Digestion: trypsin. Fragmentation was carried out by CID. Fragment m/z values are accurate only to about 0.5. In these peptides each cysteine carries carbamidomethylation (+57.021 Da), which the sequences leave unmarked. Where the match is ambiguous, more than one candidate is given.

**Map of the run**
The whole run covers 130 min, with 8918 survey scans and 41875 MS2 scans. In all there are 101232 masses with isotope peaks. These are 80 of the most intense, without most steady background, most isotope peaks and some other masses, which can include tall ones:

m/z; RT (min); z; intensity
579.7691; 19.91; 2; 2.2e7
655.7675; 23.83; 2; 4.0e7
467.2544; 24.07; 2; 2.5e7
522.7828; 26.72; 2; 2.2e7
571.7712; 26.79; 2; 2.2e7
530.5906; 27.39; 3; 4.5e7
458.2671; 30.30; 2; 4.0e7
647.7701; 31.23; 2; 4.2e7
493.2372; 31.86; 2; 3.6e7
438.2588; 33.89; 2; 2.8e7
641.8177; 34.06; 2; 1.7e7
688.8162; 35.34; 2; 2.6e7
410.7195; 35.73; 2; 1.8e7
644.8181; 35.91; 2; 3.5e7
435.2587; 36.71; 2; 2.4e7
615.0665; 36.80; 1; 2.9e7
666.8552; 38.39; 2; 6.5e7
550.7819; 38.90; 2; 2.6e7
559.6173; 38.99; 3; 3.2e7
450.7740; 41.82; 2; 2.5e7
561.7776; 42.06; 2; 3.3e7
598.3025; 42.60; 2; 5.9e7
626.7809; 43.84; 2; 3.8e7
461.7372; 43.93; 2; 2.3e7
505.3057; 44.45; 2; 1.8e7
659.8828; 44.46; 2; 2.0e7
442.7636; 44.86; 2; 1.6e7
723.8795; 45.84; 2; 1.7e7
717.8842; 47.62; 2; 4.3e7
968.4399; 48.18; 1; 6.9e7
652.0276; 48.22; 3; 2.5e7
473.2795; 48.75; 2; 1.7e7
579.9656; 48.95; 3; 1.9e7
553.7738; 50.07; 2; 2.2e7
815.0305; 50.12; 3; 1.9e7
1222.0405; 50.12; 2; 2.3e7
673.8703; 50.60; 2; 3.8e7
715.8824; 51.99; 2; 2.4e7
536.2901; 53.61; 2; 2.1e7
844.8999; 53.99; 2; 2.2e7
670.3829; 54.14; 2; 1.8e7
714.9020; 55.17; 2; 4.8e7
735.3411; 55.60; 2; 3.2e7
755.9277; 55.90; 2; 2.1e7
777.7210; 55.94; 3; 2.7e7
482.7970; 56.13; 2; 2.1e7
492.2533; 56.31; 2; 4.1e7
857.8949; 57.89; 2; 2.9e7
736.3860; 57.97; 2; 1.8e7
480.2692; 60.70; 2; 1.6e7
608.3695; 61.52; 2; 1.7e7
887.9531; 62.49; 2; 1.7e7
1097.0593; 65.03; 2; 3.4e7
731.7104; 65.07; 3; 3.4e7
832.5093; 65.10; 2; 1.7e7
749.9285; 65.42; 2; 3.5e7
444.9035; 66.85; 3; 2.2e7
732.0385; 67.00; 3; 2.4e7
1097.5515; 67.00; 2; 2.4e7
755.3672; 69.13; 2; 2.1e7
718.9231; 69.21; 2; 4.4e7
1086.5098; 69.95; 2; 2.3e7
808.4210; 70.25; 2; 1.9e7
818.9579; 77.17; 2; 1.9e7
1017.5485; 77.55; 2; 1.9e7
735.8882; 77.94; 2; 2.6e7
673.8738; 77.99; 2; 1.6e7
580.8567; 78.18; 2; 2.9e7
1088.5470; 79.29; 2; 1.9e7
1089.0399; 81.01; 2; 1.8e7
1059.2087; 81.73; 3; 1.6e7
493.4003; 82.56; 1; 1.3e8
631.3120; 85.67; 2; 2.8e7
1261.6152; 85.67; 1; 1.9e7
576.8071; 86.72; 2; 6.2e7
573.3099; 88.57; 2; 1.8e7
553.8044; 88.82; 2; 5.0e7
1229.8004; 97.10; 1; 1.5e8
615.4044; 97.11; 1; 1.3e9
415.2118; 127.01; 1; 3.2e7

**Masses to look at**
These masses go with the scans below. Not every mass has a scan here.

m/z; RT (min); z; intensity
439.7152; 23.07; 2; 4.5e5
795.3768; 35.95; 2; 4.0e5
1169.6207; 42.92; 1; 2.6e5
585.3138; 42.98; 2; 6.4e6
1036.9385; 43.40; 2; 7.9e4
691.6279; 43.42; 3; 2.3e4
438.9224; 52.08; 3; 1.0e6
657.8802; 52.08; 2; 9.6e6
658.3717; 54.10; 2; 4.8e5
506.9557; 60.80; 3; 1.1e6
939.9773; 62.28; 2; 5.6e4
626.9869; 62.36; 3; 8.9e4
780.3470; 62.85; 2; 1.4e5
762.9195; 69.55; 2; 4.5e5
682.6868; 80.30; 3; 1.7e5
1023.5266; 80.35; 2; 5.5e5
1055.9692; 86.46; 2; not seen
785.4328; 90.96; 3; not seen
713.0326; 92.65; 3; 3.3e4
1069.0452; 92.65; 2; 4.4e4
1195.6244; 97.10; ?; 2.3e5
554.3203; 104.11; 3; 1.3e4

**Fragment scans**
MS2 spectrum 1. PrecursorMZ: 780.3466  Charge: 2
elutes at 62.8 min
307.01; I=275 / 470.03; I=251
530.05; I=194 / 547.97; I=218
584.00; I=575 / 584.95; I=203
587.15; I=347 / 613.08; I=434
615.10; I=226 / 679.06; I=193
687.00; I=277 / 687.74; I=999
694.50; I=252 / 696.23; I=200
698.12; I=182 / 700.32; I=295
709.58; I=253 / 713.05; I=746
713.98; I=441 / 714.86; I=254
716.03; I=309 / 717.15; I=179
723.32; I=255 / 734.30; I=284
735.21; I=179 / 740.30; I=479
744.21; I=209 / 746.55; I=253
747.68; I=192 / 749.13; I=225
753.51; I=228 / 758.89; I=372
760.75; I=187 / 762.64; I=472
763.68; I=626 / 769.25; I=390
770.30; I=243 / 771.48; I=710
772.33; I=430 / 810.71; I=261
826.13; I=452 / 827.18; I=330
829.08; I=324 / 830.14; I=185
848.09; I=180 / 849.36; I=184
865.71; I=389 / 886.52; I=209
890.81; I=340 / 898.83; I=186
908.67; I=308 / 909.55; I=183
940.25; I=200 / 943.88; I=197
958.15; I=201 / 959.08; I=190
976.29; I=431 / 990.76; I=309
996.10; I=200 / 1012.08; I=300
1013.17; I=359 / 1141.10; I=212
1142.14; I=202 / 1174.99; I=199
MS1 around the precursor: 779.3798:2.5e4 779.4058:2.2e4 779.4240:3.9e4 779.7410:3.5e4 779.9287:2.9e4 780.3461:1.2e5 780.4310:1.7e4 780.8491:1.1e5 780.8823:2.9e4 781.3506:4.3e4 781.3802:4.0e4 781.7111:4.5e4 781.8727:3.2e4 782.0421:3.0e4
Proposed sequence: SVTMEWLENYCK [almost certain, 99%]
Ions assigned: y5 = 713.05, prec-H2O²⁺ = 771.48, y4 = 584.00, y6 = 826.13, y5+i = 713.98, b8 = 976.29, y7 = 1012.08, y2 = 307.01, y3 = 470.03, b5 = 547.97, y4+i = 584.95, b8-H2O = 958.15, b5-H2O = 530.05

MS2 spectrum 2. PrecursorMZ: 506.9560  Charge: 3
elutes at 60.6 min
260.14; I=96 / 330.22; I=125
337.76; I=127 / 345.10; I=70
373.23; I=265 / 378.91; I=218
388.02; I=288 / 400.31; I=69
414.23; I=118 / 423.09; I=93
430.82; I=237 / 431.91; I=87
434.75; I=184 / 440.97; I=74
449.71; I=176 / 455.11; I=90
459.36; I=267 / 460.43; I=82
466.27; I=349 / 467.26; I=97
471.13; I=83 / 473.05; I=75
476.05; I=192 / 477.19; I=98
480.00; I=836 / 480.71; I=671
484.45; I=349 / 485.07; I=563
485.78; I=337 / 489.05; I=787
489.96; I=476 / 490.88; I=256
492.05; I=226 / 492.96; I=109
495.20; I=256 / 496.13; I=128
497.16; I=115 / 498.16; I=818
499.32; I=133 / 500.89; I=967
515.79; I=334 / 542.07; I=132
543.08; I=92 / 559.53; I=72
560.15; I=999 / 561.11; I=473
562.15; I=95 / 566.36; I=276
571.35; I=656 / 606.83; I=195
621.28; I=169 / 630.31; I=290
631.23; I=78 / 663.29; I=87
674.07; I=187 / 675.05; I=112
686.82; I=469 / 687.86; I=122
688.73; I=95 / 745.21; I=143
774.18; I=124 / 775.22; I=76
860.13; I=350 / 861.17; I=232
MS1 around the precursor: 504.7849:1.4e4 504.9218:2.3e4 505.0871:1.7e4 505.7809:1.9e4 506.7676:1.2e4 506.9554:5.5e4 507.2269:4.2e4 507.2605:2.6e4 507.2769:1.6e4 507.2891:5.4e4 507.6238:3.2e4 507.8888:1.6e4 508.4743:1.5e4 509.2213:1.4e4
Proposed sequence: KGDLFLADVATQLK [almost certain, 99%]
Ions assigned: y5 = 560.15, prec-H2O³⁺ = 500.89, y4 = 489.05, b9²⁺ = 480.71, b13²⁺ = 686.82, b8 = 860.13, b10²⁺ = 515.79, b12²⁺ = 630.31, y3 = 388.02, b11²⁺ = 566.36, b7²⁺ = 373.23, b8²⁺ = 430.82, b8+i = 861.17, b12-H2O²⁺ = 621.28, b7 = 745.21, y7 = 774.18, y2 = 260.14, y8²⁺ = 423.09, y7+i = 775.22

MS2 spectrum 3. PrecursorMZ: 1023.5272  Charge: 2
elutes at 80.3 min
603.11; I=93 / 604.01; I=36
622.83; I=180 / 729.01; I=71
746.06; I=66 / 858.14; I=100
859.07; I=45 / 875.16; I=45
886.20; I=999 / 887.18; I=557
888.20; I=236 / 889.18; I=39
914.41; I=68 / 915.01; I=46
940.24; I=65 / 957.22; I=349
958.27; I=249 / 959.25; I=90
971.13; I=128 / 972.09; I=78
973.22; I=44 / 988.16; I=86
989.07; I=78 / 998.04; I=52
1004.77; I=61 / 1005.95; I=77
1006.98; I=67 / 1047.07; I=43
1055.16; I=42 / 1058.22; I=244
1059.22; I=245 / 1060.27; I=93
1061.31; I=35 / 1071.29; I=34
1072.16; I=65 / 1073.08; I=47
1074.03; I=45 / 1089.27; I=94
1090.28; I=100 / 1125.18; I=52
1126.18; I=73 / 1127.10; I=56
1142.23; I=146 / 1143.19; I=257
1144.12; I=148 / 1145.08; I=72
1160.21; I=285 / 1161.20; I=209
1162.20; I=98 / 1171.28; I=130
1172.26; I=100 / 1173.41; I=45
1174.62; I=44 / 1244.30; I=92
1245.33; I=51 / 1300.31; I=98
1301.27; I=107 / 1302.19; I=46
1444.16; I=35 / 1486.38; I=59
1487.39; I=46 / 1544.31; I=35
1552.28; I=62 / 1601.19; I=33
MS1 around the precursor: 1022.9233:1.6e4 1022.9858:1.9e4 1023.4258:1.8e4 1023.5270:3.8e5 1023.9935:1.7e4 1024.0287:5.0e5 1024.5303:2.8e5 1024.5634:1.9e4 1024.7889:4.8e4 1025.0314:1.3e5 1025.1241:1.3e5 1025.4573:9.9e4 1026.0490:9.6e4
Proposed sequence: AFNLNWEITAPWTGAQVK [almost certain, 99%]
Ions assigned: y8 = 886.20, y8+i = 887.18, y9 = 957.22, b10 = 1160.21, b10-NH3 = 1143.19, y9+i = 958.27, y10 = 1058.22, b10+i = 1161.20, b10-NH3+i = 1144.12, b10-H2O = 1142.23, y11 = 1171.28, b8-NH3 = 971.13, y11+i = 1172.26, b7-NH3 = 858.14, y12 = 1300.31, b9 = 1089.27, y6 = 603.11, b8 = 988.16, b8-NH3+i = 972.09, b6-NH3 = 729.01, y16²⁺ = 914.41, b6 = 746.06, y9-NH3 = 940.24, b9-NH3 = 1072.16, y13 = 1486.38, b9-NH3+i = 1073.08, y13+i = 1487.39, b7-NH3+i = 859.07, b7 = 875.16, y6+i = 604.01, b13 = 1544.31, b9-H2O = 1071.29

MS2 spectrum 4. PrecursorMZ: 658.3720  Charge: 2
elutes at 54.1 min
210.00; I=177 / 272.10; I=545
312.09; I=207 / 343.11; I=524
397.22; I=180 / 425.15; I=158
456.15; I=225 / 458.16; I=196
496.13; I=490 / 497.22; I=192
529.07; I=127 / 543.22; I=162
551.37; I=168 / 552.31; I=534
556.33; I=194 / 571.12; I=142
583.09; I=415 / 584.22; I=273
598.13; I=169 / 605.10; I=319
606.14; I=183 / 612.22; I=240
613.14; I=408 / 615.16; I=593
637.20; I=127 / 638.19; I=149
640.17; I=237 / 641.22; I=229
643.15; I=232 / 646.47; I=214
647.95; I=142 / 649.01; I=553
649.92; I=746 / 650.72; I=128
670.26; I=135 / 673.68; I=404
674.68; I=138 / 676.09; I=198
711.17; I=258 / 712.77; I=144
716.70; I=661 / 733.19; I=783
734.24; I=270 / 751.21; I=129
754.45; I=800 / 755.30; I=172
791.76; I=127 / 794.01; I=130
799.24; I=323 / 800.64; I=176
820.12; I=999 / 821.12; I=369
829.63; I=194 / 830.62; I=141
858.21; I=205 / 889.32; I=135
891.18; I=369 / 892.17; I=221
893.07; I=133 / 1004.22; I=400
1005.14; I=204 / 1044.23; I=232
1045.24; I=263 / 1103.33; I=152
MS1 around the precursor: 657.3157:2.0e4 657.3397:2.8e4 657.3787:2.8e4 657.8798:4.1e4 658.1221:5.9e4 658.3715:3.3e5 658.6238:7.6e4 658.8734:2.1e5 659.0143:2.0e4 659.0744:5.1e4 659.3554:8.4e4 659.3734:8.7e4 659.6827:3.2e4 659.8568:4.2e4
Proposed sequence: LVVIASGAFN[Deamidated]APR [almost certain, 99%]
Ions assigned: y8 = 820.12, y7 = 733.19, prec-H2O²⁺ = 649.01, y2 = 272.10, y11²⁺ = 552.31, y3 = 343.11, b5 = 496.13, b6 = 583.09, y10 = 1004.22, y8+i = 821.12, y9 = 891.18, y5 = 605.10, y7+i = 734.24, b8 = 711.17, b7 = 640.17, b11 = 1044.23, y9+i = 892.17, b3 = 312.09, b9 = 858.21, y10+i = 1005.14, y6 = 676.09, y4 = 458.16, b5+i = 497.22, a4 = 397.22, b4 = 425.15, y11 = 1103.33

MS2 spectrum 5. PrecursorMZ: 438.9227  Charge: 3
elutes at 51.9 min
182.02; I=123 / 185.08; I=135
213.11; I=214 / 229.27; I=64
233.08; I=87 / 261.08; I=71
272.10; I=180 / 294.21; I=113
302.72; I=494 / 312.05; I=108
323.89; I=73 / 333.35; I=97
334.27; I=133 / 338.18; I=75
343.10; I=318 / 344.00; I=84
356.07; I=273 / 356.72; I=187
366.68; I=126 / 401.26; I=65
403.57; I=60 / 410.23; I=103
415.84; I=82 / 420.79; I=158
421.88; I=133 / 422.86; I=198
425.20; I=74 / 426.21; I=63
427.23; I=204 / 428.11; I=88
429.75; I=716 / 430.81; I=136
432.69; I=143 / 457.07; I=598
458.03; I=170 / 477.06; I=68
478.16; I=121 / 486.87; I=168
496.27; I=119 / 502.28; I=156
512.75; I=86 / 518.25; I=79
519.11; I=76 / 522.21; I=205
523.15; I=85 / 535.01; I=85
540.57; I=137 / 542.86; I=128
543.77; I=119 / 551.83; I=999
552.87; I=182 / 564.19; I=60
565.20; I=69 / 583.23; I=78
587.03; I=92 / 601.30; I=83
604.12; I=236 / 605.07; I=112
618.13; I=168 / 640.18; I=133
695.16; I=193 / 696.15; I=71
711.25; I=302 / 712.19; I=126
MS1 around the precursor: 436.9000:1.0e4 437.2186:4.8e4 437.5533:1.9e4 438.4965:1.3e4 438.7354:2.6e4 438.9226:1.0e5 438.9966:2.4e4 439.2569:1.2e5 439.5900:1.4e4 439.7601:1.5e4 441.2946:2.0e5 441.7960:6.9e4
Against scan 4, the neutral mass is about 0.98 Da lighter. The peaks in common include scan 4's b4, b5, b6, b7, b8, y2, y3 and y11²⁺.
Proposed sequence: LVVIASGAFNAPR [almost certain, 99%]
Ions assigned: y11²⁺ = 551.83, b9²⁺ = 429.75, y4 = 457.07, y5²⁺ = 302.72, y3 = 343.10, b8 = 711.25, b8²⁺ = 356.07, y5 = 604.12, b2 = 213.11, b11²⁺ = 522.21, y2 = 272.10, y4+i = 458.03, b10²⁺ = 486.87, y10²⁺ = 502.28, a2 = 185.08, b7 = 640.18, y7²⁺ = 366.68, b8+i = 712.19, b5 = 496.27, y5+i = 605.07, b3 = 312.05, y8²⁺ = 410.23, y12²⁺ = 601.30, b6 = 583.23, y6²⁺ = 338.18, b4 = 425.20, b6-H2O = 565.20, y8-H2O²⁺ = 401.26, y4²⁺ = 229.27

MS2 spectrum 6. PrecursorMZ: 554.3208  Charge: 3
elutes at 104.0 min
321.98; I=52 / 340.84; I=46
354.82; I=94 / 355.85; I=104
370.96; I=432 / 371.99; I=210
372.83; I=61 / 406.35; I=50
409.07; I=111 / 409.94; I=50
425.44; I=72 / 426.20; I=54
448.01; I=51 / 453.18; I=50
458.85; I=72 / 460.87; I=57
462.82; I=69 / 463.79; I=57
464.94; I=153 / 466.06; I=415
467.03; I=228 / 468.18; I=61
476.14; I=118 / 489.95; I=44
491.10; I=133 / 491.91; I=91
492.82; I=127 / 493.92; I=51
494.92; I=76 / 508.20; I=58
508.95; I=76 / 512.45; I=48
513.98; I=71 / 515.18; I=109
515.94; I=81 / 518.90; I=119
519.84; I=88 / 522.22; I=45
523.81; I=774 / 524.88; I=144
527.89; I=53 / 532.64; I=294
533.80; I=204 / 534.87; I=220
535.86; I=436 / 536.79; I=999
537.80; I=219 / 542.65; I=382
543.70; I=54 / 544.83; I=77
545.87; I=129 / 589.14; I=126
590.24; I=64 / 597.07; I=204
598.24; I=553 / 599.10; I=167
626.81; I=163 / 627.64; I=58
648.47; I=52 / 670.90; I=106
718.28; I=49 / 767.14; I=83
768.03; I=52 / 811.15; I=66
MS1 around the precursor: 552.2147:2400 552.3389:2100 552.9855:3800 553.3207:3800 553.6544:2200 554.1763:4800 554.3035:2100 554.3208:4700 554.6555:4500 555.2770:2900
Proposed sequence: QLPLTALLTLMGSFR [almost certain, 99%]
Ions assigned: b10-H2O²⁺ = 523.81, b11²⁺ = 598.24, y4 = 466.06, b10²⁺ = 532.64, y5 = 597.07, b12²⁺ = 626.81, b9²⁺ = 476.14, y3 = 409.07, y14²⁺ = 767.14, y8²⁺ = 462.82, y7 = 811.15

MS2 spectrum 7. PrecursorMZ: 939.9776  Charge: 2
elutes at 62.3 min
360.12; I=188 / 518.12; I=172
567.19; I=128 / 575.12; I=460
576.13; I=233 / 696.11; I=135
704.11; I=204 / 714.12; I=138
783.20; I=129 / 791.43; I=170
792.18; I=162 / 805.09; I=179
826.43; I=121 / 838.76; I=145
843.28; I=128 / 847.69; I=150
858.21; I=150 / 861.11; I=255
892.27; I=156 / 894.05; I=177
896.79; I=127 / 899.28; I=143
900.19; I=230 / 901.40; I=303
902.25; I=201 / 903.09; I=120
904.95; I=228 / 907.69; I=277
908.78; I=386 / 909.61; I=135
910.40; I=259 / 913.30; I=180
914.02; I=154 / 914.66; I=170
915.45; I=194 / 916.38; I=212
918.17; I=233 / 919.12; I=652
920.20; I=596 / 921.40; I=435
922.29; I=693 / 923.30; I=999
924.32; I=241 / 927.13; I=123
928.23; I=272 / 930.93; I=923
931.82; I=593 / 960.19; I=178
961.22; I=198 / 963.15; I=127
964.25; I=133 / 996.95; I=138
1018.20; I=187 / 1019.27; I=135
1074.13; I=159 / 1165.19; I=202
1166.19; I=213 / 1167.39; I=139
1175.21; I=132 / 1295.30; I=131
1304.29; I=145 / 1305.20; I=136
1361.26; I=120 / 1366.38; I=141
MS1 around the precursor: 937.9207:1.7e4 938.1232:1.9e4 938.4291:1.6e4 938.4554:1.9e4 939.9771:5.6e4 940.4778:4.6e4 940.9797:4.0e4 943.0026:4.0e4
Proposed sequence: TVEALAEFVNTEGGTNVK [highly likely, 90%]
Ions assigned: prec-H2O²⁺ = 930.93, y9 = 919.12, y6 = 575.12, b8 = 861.11, y6+i = 576.13, y7 = 704.11, y11 = 1165.19, y3 = 360.12, y10 = 1018.20, y8 = 805.09, b9 = 960.19, y5 = 518.12, b10 = 1074.13, b12 = 1304.29, b7 = 714.12, b12+i = 1305.20, y10+i = 1019.27, b7-H2O = 696.11, b11 = 1175.21, b8-H2O = 843.28, b6-H2O = 567.19, b13 = 1361.26

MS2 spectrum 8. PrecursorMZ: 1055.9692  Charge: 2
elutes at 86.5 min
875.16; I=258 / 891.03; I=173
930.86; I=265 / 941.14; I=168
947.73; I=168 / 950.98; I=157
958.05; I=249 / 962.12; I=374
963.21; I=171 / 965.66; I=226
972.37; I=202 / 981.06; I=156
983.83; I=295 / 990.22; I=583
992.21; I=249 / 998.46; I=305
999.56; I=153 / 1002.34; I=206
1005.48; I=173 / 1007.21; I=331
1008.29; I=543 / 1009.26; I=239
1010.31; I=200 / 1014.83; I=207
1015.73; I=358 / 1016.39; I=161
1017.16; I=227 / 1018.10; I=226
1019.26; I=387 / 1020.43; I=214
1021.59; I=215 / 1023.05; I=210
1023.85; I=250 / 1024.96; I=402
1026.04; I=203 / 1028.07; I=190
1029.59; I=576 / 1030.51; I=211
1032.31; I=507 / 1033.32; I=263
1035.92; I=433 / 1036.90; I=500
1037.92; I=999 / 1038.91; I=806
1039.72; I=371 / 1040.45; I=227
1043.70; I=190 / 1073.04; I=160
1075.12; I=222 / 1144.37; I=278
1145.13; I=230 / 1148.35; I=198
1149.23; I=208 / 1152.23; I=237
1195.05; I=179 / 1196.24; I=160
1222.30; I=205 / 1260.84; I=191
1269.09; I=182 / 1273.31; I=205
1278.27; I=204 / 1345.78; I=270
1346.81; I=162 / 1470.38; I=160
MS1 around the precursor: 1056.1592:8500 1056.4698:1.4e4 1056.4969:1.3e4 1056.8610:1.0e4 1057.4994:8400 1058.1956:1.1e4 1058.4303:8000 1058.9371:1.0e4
Proposed sequence: ESTDVEDLFIAHISGMDTM [about even, 45%]
Ions assigned: y9 = 962.12, y9+i = 963.21

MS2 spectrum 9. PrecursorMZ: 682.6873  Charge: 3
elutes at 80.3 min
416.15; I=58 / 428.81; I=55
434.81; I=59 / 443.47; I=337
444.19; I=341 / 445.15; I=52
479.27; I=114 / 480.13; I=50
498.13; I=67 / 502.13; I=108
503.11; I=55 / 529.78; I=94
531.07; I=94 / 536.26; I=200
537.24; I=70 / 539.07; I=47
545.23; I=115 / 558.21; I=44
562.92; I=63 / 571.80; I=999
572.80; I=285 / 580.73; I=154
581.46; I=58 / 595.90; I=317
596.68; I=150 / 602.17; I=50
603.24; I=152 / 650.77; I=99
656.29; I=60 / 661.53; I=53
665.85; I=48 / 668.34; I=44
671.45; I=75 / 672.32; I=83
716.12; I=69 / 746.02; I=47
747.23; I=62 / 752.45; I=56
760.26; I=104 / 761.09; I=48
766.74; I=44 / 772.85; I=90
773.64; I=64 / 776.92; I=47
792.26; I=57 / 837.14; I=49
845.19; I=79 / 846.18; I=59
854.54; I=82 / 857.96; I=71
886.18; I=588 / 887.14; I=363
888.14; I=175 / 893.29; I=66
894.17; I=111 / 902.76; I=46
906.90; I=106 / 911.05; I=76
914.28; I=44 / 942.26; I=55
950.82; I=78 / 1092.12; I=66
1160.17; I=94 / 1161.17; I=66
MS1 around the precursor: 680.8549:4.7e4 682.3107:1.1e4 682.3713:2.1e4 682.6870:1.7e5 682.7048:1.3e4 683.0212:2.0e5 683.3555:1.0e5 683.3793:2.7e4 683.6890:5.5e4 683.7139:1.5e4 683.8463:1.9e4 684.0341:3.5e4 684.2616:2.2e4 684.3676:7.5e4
Same neutral mass as scan 3, in a different charge state and at about the same time. Recurring here: that scan's b10, y6, y8 and y16²⁺.
Proposed sequence: AFNLNWEITAPWTGAQVK [highly likely, 90%]
Ions assigned: b10-H2O²⁺ = 571.80, y8 = 886.18, y8+i = 887.14, y8²⁺ = 444.19, b9-H2O²⁺ = 536.26, b10²⁺ = 580.73, y6 = 603.24, b9²⁺ = 545.23, y9²⁺ = 479.27, y5 = 502.13, y12²⁺ = 650.77, y10²⁺ = 529.78, b10 = 1160.17, b13²⁺ = 772.85, b10+i = 1161.17, y16²⁺ = 914.28

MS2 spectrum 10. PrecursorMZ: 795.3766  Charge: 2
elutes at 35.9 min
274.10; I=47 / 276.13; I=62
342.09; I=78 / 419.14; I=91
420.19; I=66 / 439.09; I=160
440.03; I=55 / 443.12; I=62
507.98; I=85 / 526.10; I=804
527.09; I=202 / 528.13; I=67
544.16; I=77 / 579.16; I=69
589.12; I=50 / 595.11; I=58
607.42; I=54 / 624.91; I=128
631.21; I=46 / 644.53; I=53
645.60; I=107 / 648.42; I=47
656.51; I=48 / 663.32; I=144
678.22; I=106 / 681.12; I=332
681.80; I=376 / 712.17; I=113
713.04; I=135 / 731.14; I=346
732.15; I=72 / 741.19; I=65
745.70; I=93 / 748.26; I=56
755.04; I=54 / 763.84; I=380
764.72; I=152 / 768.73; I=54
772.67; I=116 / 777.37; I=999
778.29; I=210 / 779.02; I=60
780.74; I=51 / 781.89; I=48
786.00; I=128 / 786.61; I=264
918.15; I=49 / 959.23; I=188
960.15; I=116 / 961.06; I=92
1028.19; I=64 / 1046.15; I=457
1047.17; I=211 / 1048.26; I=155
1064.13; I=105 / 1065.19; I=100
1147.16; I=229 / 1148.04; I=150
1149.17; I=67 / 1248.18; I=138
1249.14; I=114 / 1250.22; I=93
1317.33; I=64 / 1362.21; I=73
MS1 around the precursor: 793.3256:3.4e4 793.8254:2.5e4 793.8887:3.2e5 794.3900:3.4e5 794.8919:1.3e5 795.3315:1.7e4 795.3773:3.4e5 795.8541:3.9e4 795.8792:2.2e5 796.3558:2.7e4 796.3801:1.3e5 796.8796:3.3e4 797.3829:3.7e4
Proposed sequence: VEITTSCSSVSYTR [almost certain, 99%]
Ions assigned: y4 = 526.10, y9 = 1046.15, y12²⁺ = 681.80, y10 = 1147.16, y9+i = 1047.17, y4+i = 527.09, y8 = 959.23, y3 = 439.09, y10+i = 1148.04, y11 = 1248.18, y5 or y11²⁺ = 624.91, prec-H2O²⁺ = 786.00, y8+i = 960.15, y11+i = 1249.14, y6 = 712.17, b10 = 1064.13, y13²⁺ = 745.70, y4-H2O = 507.98, b3 = 342.09, b5 = 544.16, y9-H2O = 1028.19, b4 = 443.12, y2 = 276.13, y3+i = 440.03, b6 = 631.21

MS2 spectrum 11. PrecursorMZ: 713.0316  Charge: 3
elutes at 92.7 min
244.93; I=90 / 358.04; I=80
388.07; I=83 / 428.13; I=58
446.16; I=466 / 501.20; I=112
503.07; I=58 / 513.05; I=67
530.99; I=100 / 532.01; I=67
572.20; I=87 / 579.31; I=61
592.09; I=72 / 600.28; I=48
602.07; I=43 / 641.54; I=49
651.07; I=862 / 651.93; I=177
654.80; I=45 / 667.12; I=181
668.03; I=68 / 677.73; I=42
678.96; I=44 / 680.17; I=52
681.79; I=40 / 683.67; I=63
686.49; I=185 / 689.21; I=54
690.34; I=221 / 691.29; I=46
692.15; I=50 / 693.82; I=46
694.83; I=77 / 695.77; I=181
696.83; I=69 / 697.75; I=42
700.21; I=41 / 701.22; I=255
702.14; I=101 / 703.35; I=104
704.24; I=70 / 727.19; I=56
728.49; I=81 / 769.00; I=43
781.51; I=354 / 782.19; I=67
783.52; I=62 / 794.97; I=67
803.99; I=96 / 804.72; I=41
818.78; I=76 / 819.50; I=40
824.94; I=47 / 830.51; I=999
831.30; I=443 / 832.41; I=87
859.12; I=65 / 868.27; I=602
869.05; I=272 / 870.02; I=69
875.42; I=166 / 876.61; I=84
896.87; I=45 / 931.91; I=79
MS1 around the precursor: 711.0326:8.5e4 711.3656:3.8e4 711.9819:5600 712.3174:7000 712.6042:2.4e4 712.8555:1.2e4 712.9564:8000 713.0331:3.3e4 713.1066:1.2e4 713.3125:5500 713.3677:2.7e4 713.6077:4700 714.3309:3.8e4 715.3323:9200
Proposed sequence: SSLGWAIDSDFGSLEALIQK [highly likely, 90%]
Ions assigned: y6 = 701.22, b17²⁺ = 875.42, y4 = 501.20, y6+i = 702.14, b5 = 530.99, y15²⁺ = 803.99, y5 = 572.20, y3 = 388.07, b18²⁺ = 931.91, b16²⁺ = 818.78, b5-H2O = 513.05, y16²⁺ = 896.87

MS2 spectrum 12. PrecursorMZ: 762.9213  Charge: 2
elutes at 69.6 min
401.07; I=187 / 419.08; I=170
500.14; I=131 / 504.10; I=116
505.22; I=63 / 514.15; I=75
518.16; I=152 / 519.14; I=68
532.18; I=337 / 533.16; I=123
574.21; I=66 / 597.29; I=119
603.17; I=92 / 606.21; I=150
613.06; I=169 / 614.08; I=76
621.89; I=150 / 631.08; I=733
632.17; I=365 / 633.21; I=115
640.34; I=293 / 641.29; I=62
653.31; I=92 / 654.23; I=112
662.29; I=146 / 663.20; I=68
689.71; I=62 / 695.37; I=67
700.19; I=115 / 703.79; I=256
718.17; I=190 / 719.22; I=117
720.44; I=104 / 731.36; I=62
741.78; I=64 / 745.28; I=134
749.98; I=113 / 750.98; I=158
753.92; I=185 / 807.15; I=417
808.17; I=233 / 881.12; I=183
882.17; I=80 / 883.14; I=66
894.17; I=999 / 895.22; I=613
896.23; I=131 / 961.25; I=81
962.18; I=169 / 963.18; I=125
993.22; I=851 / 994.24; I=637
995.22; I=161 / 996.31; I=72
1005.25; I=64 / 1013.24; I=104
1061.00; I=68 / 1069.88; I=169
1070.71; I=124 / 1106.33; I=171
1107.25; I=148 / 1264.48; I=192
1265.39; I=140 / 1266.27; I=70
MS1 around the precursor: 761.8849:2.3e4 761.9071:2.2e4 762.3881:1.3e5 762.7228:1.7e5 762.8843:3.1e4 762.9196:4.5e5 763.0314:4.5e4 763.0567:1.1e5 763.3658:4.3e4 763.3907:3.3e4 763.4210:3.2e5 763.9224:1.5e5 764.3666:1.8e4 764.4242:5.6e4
Proposed sequence: FISAIVSPFSSIEK [almost certain, 99%]
Ions assigned: y8 = 894.17, y9 = 993.22, b6 = 631.08, y9+i = 994.24, y8+i = 895.22, y7 = 807.15, b6+i = 632.17, b5 = 532.18, y7+i = 808.17, y12 = 1264.48, b7 = 718.17, b4-H2O = 401.07, prec-H2O²⁺ = 753.92, y10 = 1106.33, b4 = 419.08, b6-H2O = 613.06, b9 = 962.18, y10+i = 1107.25, y12+i = 1265.39, b9+i = 963.18, b5+i = 533.16, a5 = 504.10, b7-H2O = 700.19, a6 = 603.17, b6-H2O+i = 614.08, b5-H2O = 514.15

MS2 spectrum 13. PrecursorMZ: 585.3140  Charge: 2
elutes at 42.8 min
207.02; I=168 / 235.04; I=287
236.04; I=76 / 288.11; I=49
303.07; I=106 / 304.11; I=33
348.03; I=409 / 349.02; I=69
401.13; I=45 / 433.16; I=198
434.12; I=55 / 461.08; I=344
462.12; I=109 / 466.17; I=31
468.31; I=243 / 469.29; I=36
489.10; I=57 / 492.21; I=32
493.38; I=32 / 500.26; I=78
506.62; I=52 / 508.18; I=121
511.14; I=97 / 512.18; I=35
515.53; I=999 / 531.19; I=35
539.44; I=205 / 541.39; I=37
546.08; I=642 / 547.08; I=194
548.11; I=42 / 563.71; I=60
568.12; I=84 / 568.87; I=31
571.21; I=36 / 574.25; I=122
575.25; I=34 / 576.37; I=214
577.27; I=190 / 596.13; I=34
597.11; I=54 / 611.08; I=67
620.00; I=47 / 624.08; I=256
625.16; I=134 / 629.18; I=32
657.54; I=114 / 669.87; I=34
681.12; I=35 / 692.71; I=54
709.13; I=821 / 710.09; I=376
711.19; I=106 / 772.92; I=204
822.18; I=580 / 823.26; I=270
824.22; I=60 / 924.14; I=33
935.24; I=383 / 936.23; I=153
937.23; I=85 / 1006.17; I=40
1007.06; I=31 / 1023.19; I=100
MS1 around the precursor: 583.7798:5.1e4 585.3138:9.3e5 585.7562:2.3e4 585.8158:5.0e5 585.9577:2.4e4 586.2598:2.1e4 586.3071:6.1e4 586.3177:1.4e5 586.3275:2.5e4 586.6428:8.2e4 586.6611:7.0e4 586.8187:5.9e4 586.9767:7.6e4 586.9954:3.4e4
Proposed sequence: YAILYGNEVK [almost certain, 99%]
Ions assigned: y6 = 709.13, y5 = 546.08, y7 = 822.18, b3 = 348.03, y8 = 935.24, y6+i = 710.09, b4 = 461.08, b2 = 235.04, y7+i = 823.26, b5 = 624.08, y8²⁺ = 468.31, prec-H2O²⁺ = 576.37, a4 = 433.16, y5+i = 547.08, a2 = 207.02, y8+i = 936.23, b5+i = 625.16, b4+i = 462.12, b9 = 1023.19, y4 = 489.10, b6 = 681.12, a5 = 596.13, b8 = 924.14

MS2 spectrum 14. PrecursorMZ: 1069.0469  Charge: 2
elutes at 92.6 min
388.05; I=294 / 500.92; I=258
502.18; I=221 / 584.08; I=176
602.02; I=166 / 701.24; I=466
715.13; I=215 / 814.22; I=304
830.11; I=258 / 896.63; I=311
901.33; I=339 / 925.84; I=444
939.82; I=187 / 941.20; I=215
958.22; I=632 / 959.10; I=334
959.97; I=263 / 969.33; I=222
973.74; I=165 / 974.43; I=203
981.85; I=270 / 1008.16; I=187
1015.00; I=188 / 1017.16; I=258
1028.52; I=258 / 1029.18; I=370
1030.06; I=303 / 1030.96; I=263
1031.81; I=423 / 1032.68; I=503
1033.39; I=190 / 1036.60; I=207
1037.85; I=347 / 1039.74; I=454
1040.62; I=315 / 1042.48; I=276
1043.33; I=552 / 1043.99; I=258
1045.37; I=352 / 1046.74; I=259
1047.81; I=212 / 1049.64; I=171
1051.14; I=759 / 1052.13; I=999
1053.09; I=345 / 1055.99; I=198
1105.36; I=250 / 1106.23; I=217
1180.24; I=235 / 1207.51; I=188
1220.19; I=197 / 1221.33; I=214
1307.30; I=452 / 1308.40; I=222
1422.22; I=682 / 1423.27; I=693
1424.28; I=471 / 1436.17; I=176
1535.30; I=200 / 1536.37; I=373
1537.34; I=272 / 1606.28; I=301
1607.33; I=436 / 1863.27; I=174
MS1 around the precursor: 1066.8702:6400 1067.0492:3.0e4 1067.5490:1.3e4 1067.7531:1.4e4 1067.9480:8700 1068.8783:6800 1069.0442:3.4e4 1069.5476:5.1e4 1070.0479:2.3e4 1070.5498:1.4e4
Same neutral mass as scan 11, in a different charge state and at about the same time. Shared peaks include that scan's y3, y4, y6 and y16²⁺.
Proposed sequence: SSLGWAIDSDFGSLEALIQK [almost certain, 99%]
Ions assigned: y13 = 1422.22, y9 = 958.22, y6 = 701.24, y12 = 1307.30, y17²⁺ = 925.84, y8 = 901.33, y9+i = 959.10, y16²⁺ = 896.63, y7 = 814.22, y3 = 388.05, y18²⁺ = 981.85, b8 = 830.11, y4 = 500.92, y10 = 1105.36, y12+i = 1308.40, y10+i = 1106.23, b7 = 715.13, y9-NH3 = 941.20, y11 = 1220.19, b6-H2O = 584.08, b6 = 602.02

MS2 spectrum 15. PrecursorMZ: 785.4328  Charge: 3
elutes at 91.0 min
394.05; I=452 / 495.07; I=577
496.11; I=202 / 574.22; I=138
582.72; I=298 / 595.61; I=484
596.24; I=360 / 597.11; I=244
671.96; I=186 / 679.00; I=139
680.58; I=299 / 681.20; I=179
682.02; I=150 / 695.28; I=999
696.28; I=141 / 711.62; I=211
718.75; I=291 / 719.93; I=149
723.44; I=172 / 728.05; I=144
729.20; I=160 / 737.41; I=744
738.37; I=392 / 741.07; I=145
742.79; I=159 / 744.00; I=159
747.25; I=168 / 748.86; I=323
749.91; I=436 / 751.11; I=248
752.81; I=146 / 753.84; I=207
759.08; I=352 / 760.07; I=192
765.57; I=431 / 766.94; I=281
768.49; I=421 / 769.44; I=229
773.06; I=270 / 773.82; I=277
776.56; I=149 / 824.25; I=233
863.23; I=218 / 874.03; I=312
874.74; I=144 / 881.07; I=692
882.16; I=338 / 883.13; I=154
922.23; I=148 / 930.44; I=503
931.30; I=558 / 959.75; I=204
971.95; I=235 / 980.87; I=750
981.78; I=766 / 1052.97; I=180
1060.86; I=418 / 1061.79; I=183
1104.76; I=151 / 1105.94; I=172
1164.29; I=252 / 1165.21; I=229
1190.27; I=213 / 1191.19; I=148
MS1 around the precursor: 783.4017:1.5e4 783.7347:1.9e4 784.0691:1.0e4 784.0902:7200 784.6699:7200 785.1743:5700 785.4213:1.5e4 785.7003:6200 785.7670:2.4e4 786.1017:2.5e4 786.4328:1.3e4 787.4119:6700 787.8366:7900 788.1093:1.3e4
Proposed sequence: MTILHAISLLAPVLGSEITCSK [almost certain, 99%]
Ions assigned: b19²⁺ = 980.87, y6 or b14²⁺ = 737.41, y8 = 881.07, y4 = 495.07, b18²⁺ = 930.44, y11²⁺ = 595.61, y3 = 394.05, b20²⁺ = 1060.86, b5 = 596.24, y8+i = 882.16, b17²⁺ = 874.03, b11²⁺ = 582.72, y7 = 824.25, y8-H2O = 863.23, y4+i = 496.11, b13-H2O²⁺ = 671.96, b13²⁺ = 681.20, b21²⁺ = 1104.76

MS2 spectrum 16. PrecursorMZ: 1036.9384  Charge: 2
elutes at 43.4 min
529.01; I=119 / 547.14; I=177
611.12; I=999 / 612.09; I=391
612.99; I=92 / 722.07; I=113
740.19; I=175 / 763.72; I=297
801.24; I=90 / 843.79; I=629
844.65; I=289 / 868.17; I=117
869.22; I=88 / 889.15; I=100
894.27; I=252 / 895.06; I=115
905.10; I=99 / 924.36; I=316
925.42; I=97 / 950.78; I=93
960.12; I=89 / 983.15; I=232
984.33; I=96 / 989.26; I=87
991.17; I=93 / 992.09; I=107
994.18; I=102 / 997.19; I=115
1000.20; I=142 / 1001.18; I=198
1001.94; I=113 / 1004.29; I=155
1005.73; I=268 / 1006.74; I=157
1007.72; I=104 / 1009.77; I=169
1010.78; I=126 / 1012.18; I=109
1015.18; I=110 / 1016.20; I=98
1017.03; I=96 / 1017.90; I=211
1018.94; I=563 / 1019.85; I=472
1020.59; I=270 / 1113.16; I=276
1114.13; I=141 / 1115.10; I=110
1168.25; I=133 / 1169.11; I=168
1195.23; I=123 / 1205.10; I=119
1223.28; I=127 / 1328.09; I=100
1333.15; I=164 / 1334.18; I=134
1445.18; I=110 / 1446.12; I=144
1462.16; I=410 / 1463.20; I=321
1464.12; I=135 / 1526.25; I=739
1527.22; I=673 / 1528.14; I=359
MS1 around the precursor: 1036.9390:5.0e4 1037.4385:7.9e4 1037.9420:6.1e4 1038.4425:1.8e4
Proposed sequence: GDITCPTCNADQEPGFYK [almost certain, 99%]
Ions assigned: y5 = 611.12, y13 = 1526.25, y13+i = 1527.22, y14²⁺ = 843.79, b9 = 1018.94, b13 = 1462.16, y5+i = 612.09, b13+i = 1463.20, y13²⁺ = 763.72, y15²⁺ = 894.27, y8 = 983.15, b9-H2O = 1001.18, b5 = 547.14, y6 = 740.19, b12 = 1333.15, b12+i = 1334.18, y10 = 1168.25, b5-H2O = 529.01, b11 = 1205.10, y7 = 868.17, y6-H2O = 722.07, b13-NH3 = 1445.18, b8 = 905.10, y8+i = 984.33, y16²⁺ = 950.78

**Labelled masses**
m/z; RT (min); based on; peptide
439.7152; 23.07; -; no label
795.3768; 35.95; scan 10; VEITTSCSSVSYTR
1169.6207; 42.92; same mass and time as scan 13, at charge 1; YAILYGNEVK
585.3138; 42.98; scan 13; YAILYGNEVK
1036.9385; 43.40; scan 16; GDITCPTCNADQEPGFYK
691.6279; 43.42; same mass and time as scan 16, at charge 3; GDITCPTCNADQEPGFYK
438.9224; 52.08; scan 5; LVVIASGAFNAPR
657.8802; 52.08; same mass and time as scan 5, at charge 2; LVVIASGAFNAPR
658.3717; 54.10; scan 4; LVVIASGAFN[Deamidated]APR
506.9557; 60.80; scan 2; KGDLFLADVATQLK
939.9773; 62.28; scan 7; TVEALAEFVNTEGGTNVK
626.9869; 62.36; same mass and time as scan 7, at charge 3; TVEALAEFVNTEGGTNVK
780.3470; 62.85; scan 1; SVTMEWLENYCK
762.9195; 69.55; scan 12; FISAIVSPFSSIEK
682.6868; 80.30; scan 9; AFNLNWEITAPWTGAQVK
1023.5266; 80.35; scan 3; AFNLNWEITAPWTGAQVK
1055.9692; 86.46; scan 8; ESTDVEDLFIAHISGMDTM (only a guess)
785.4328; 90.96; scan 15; MTILHAISLLAPVLGSEITCSK
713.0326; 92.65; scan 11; SSLGWAIDSDFGSLEALIQK
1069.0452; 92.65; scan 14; SSLGWAIDSDFGSLEALIQK
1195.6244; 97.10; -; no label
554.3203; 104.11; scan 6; QLPLTALLTLMGSFR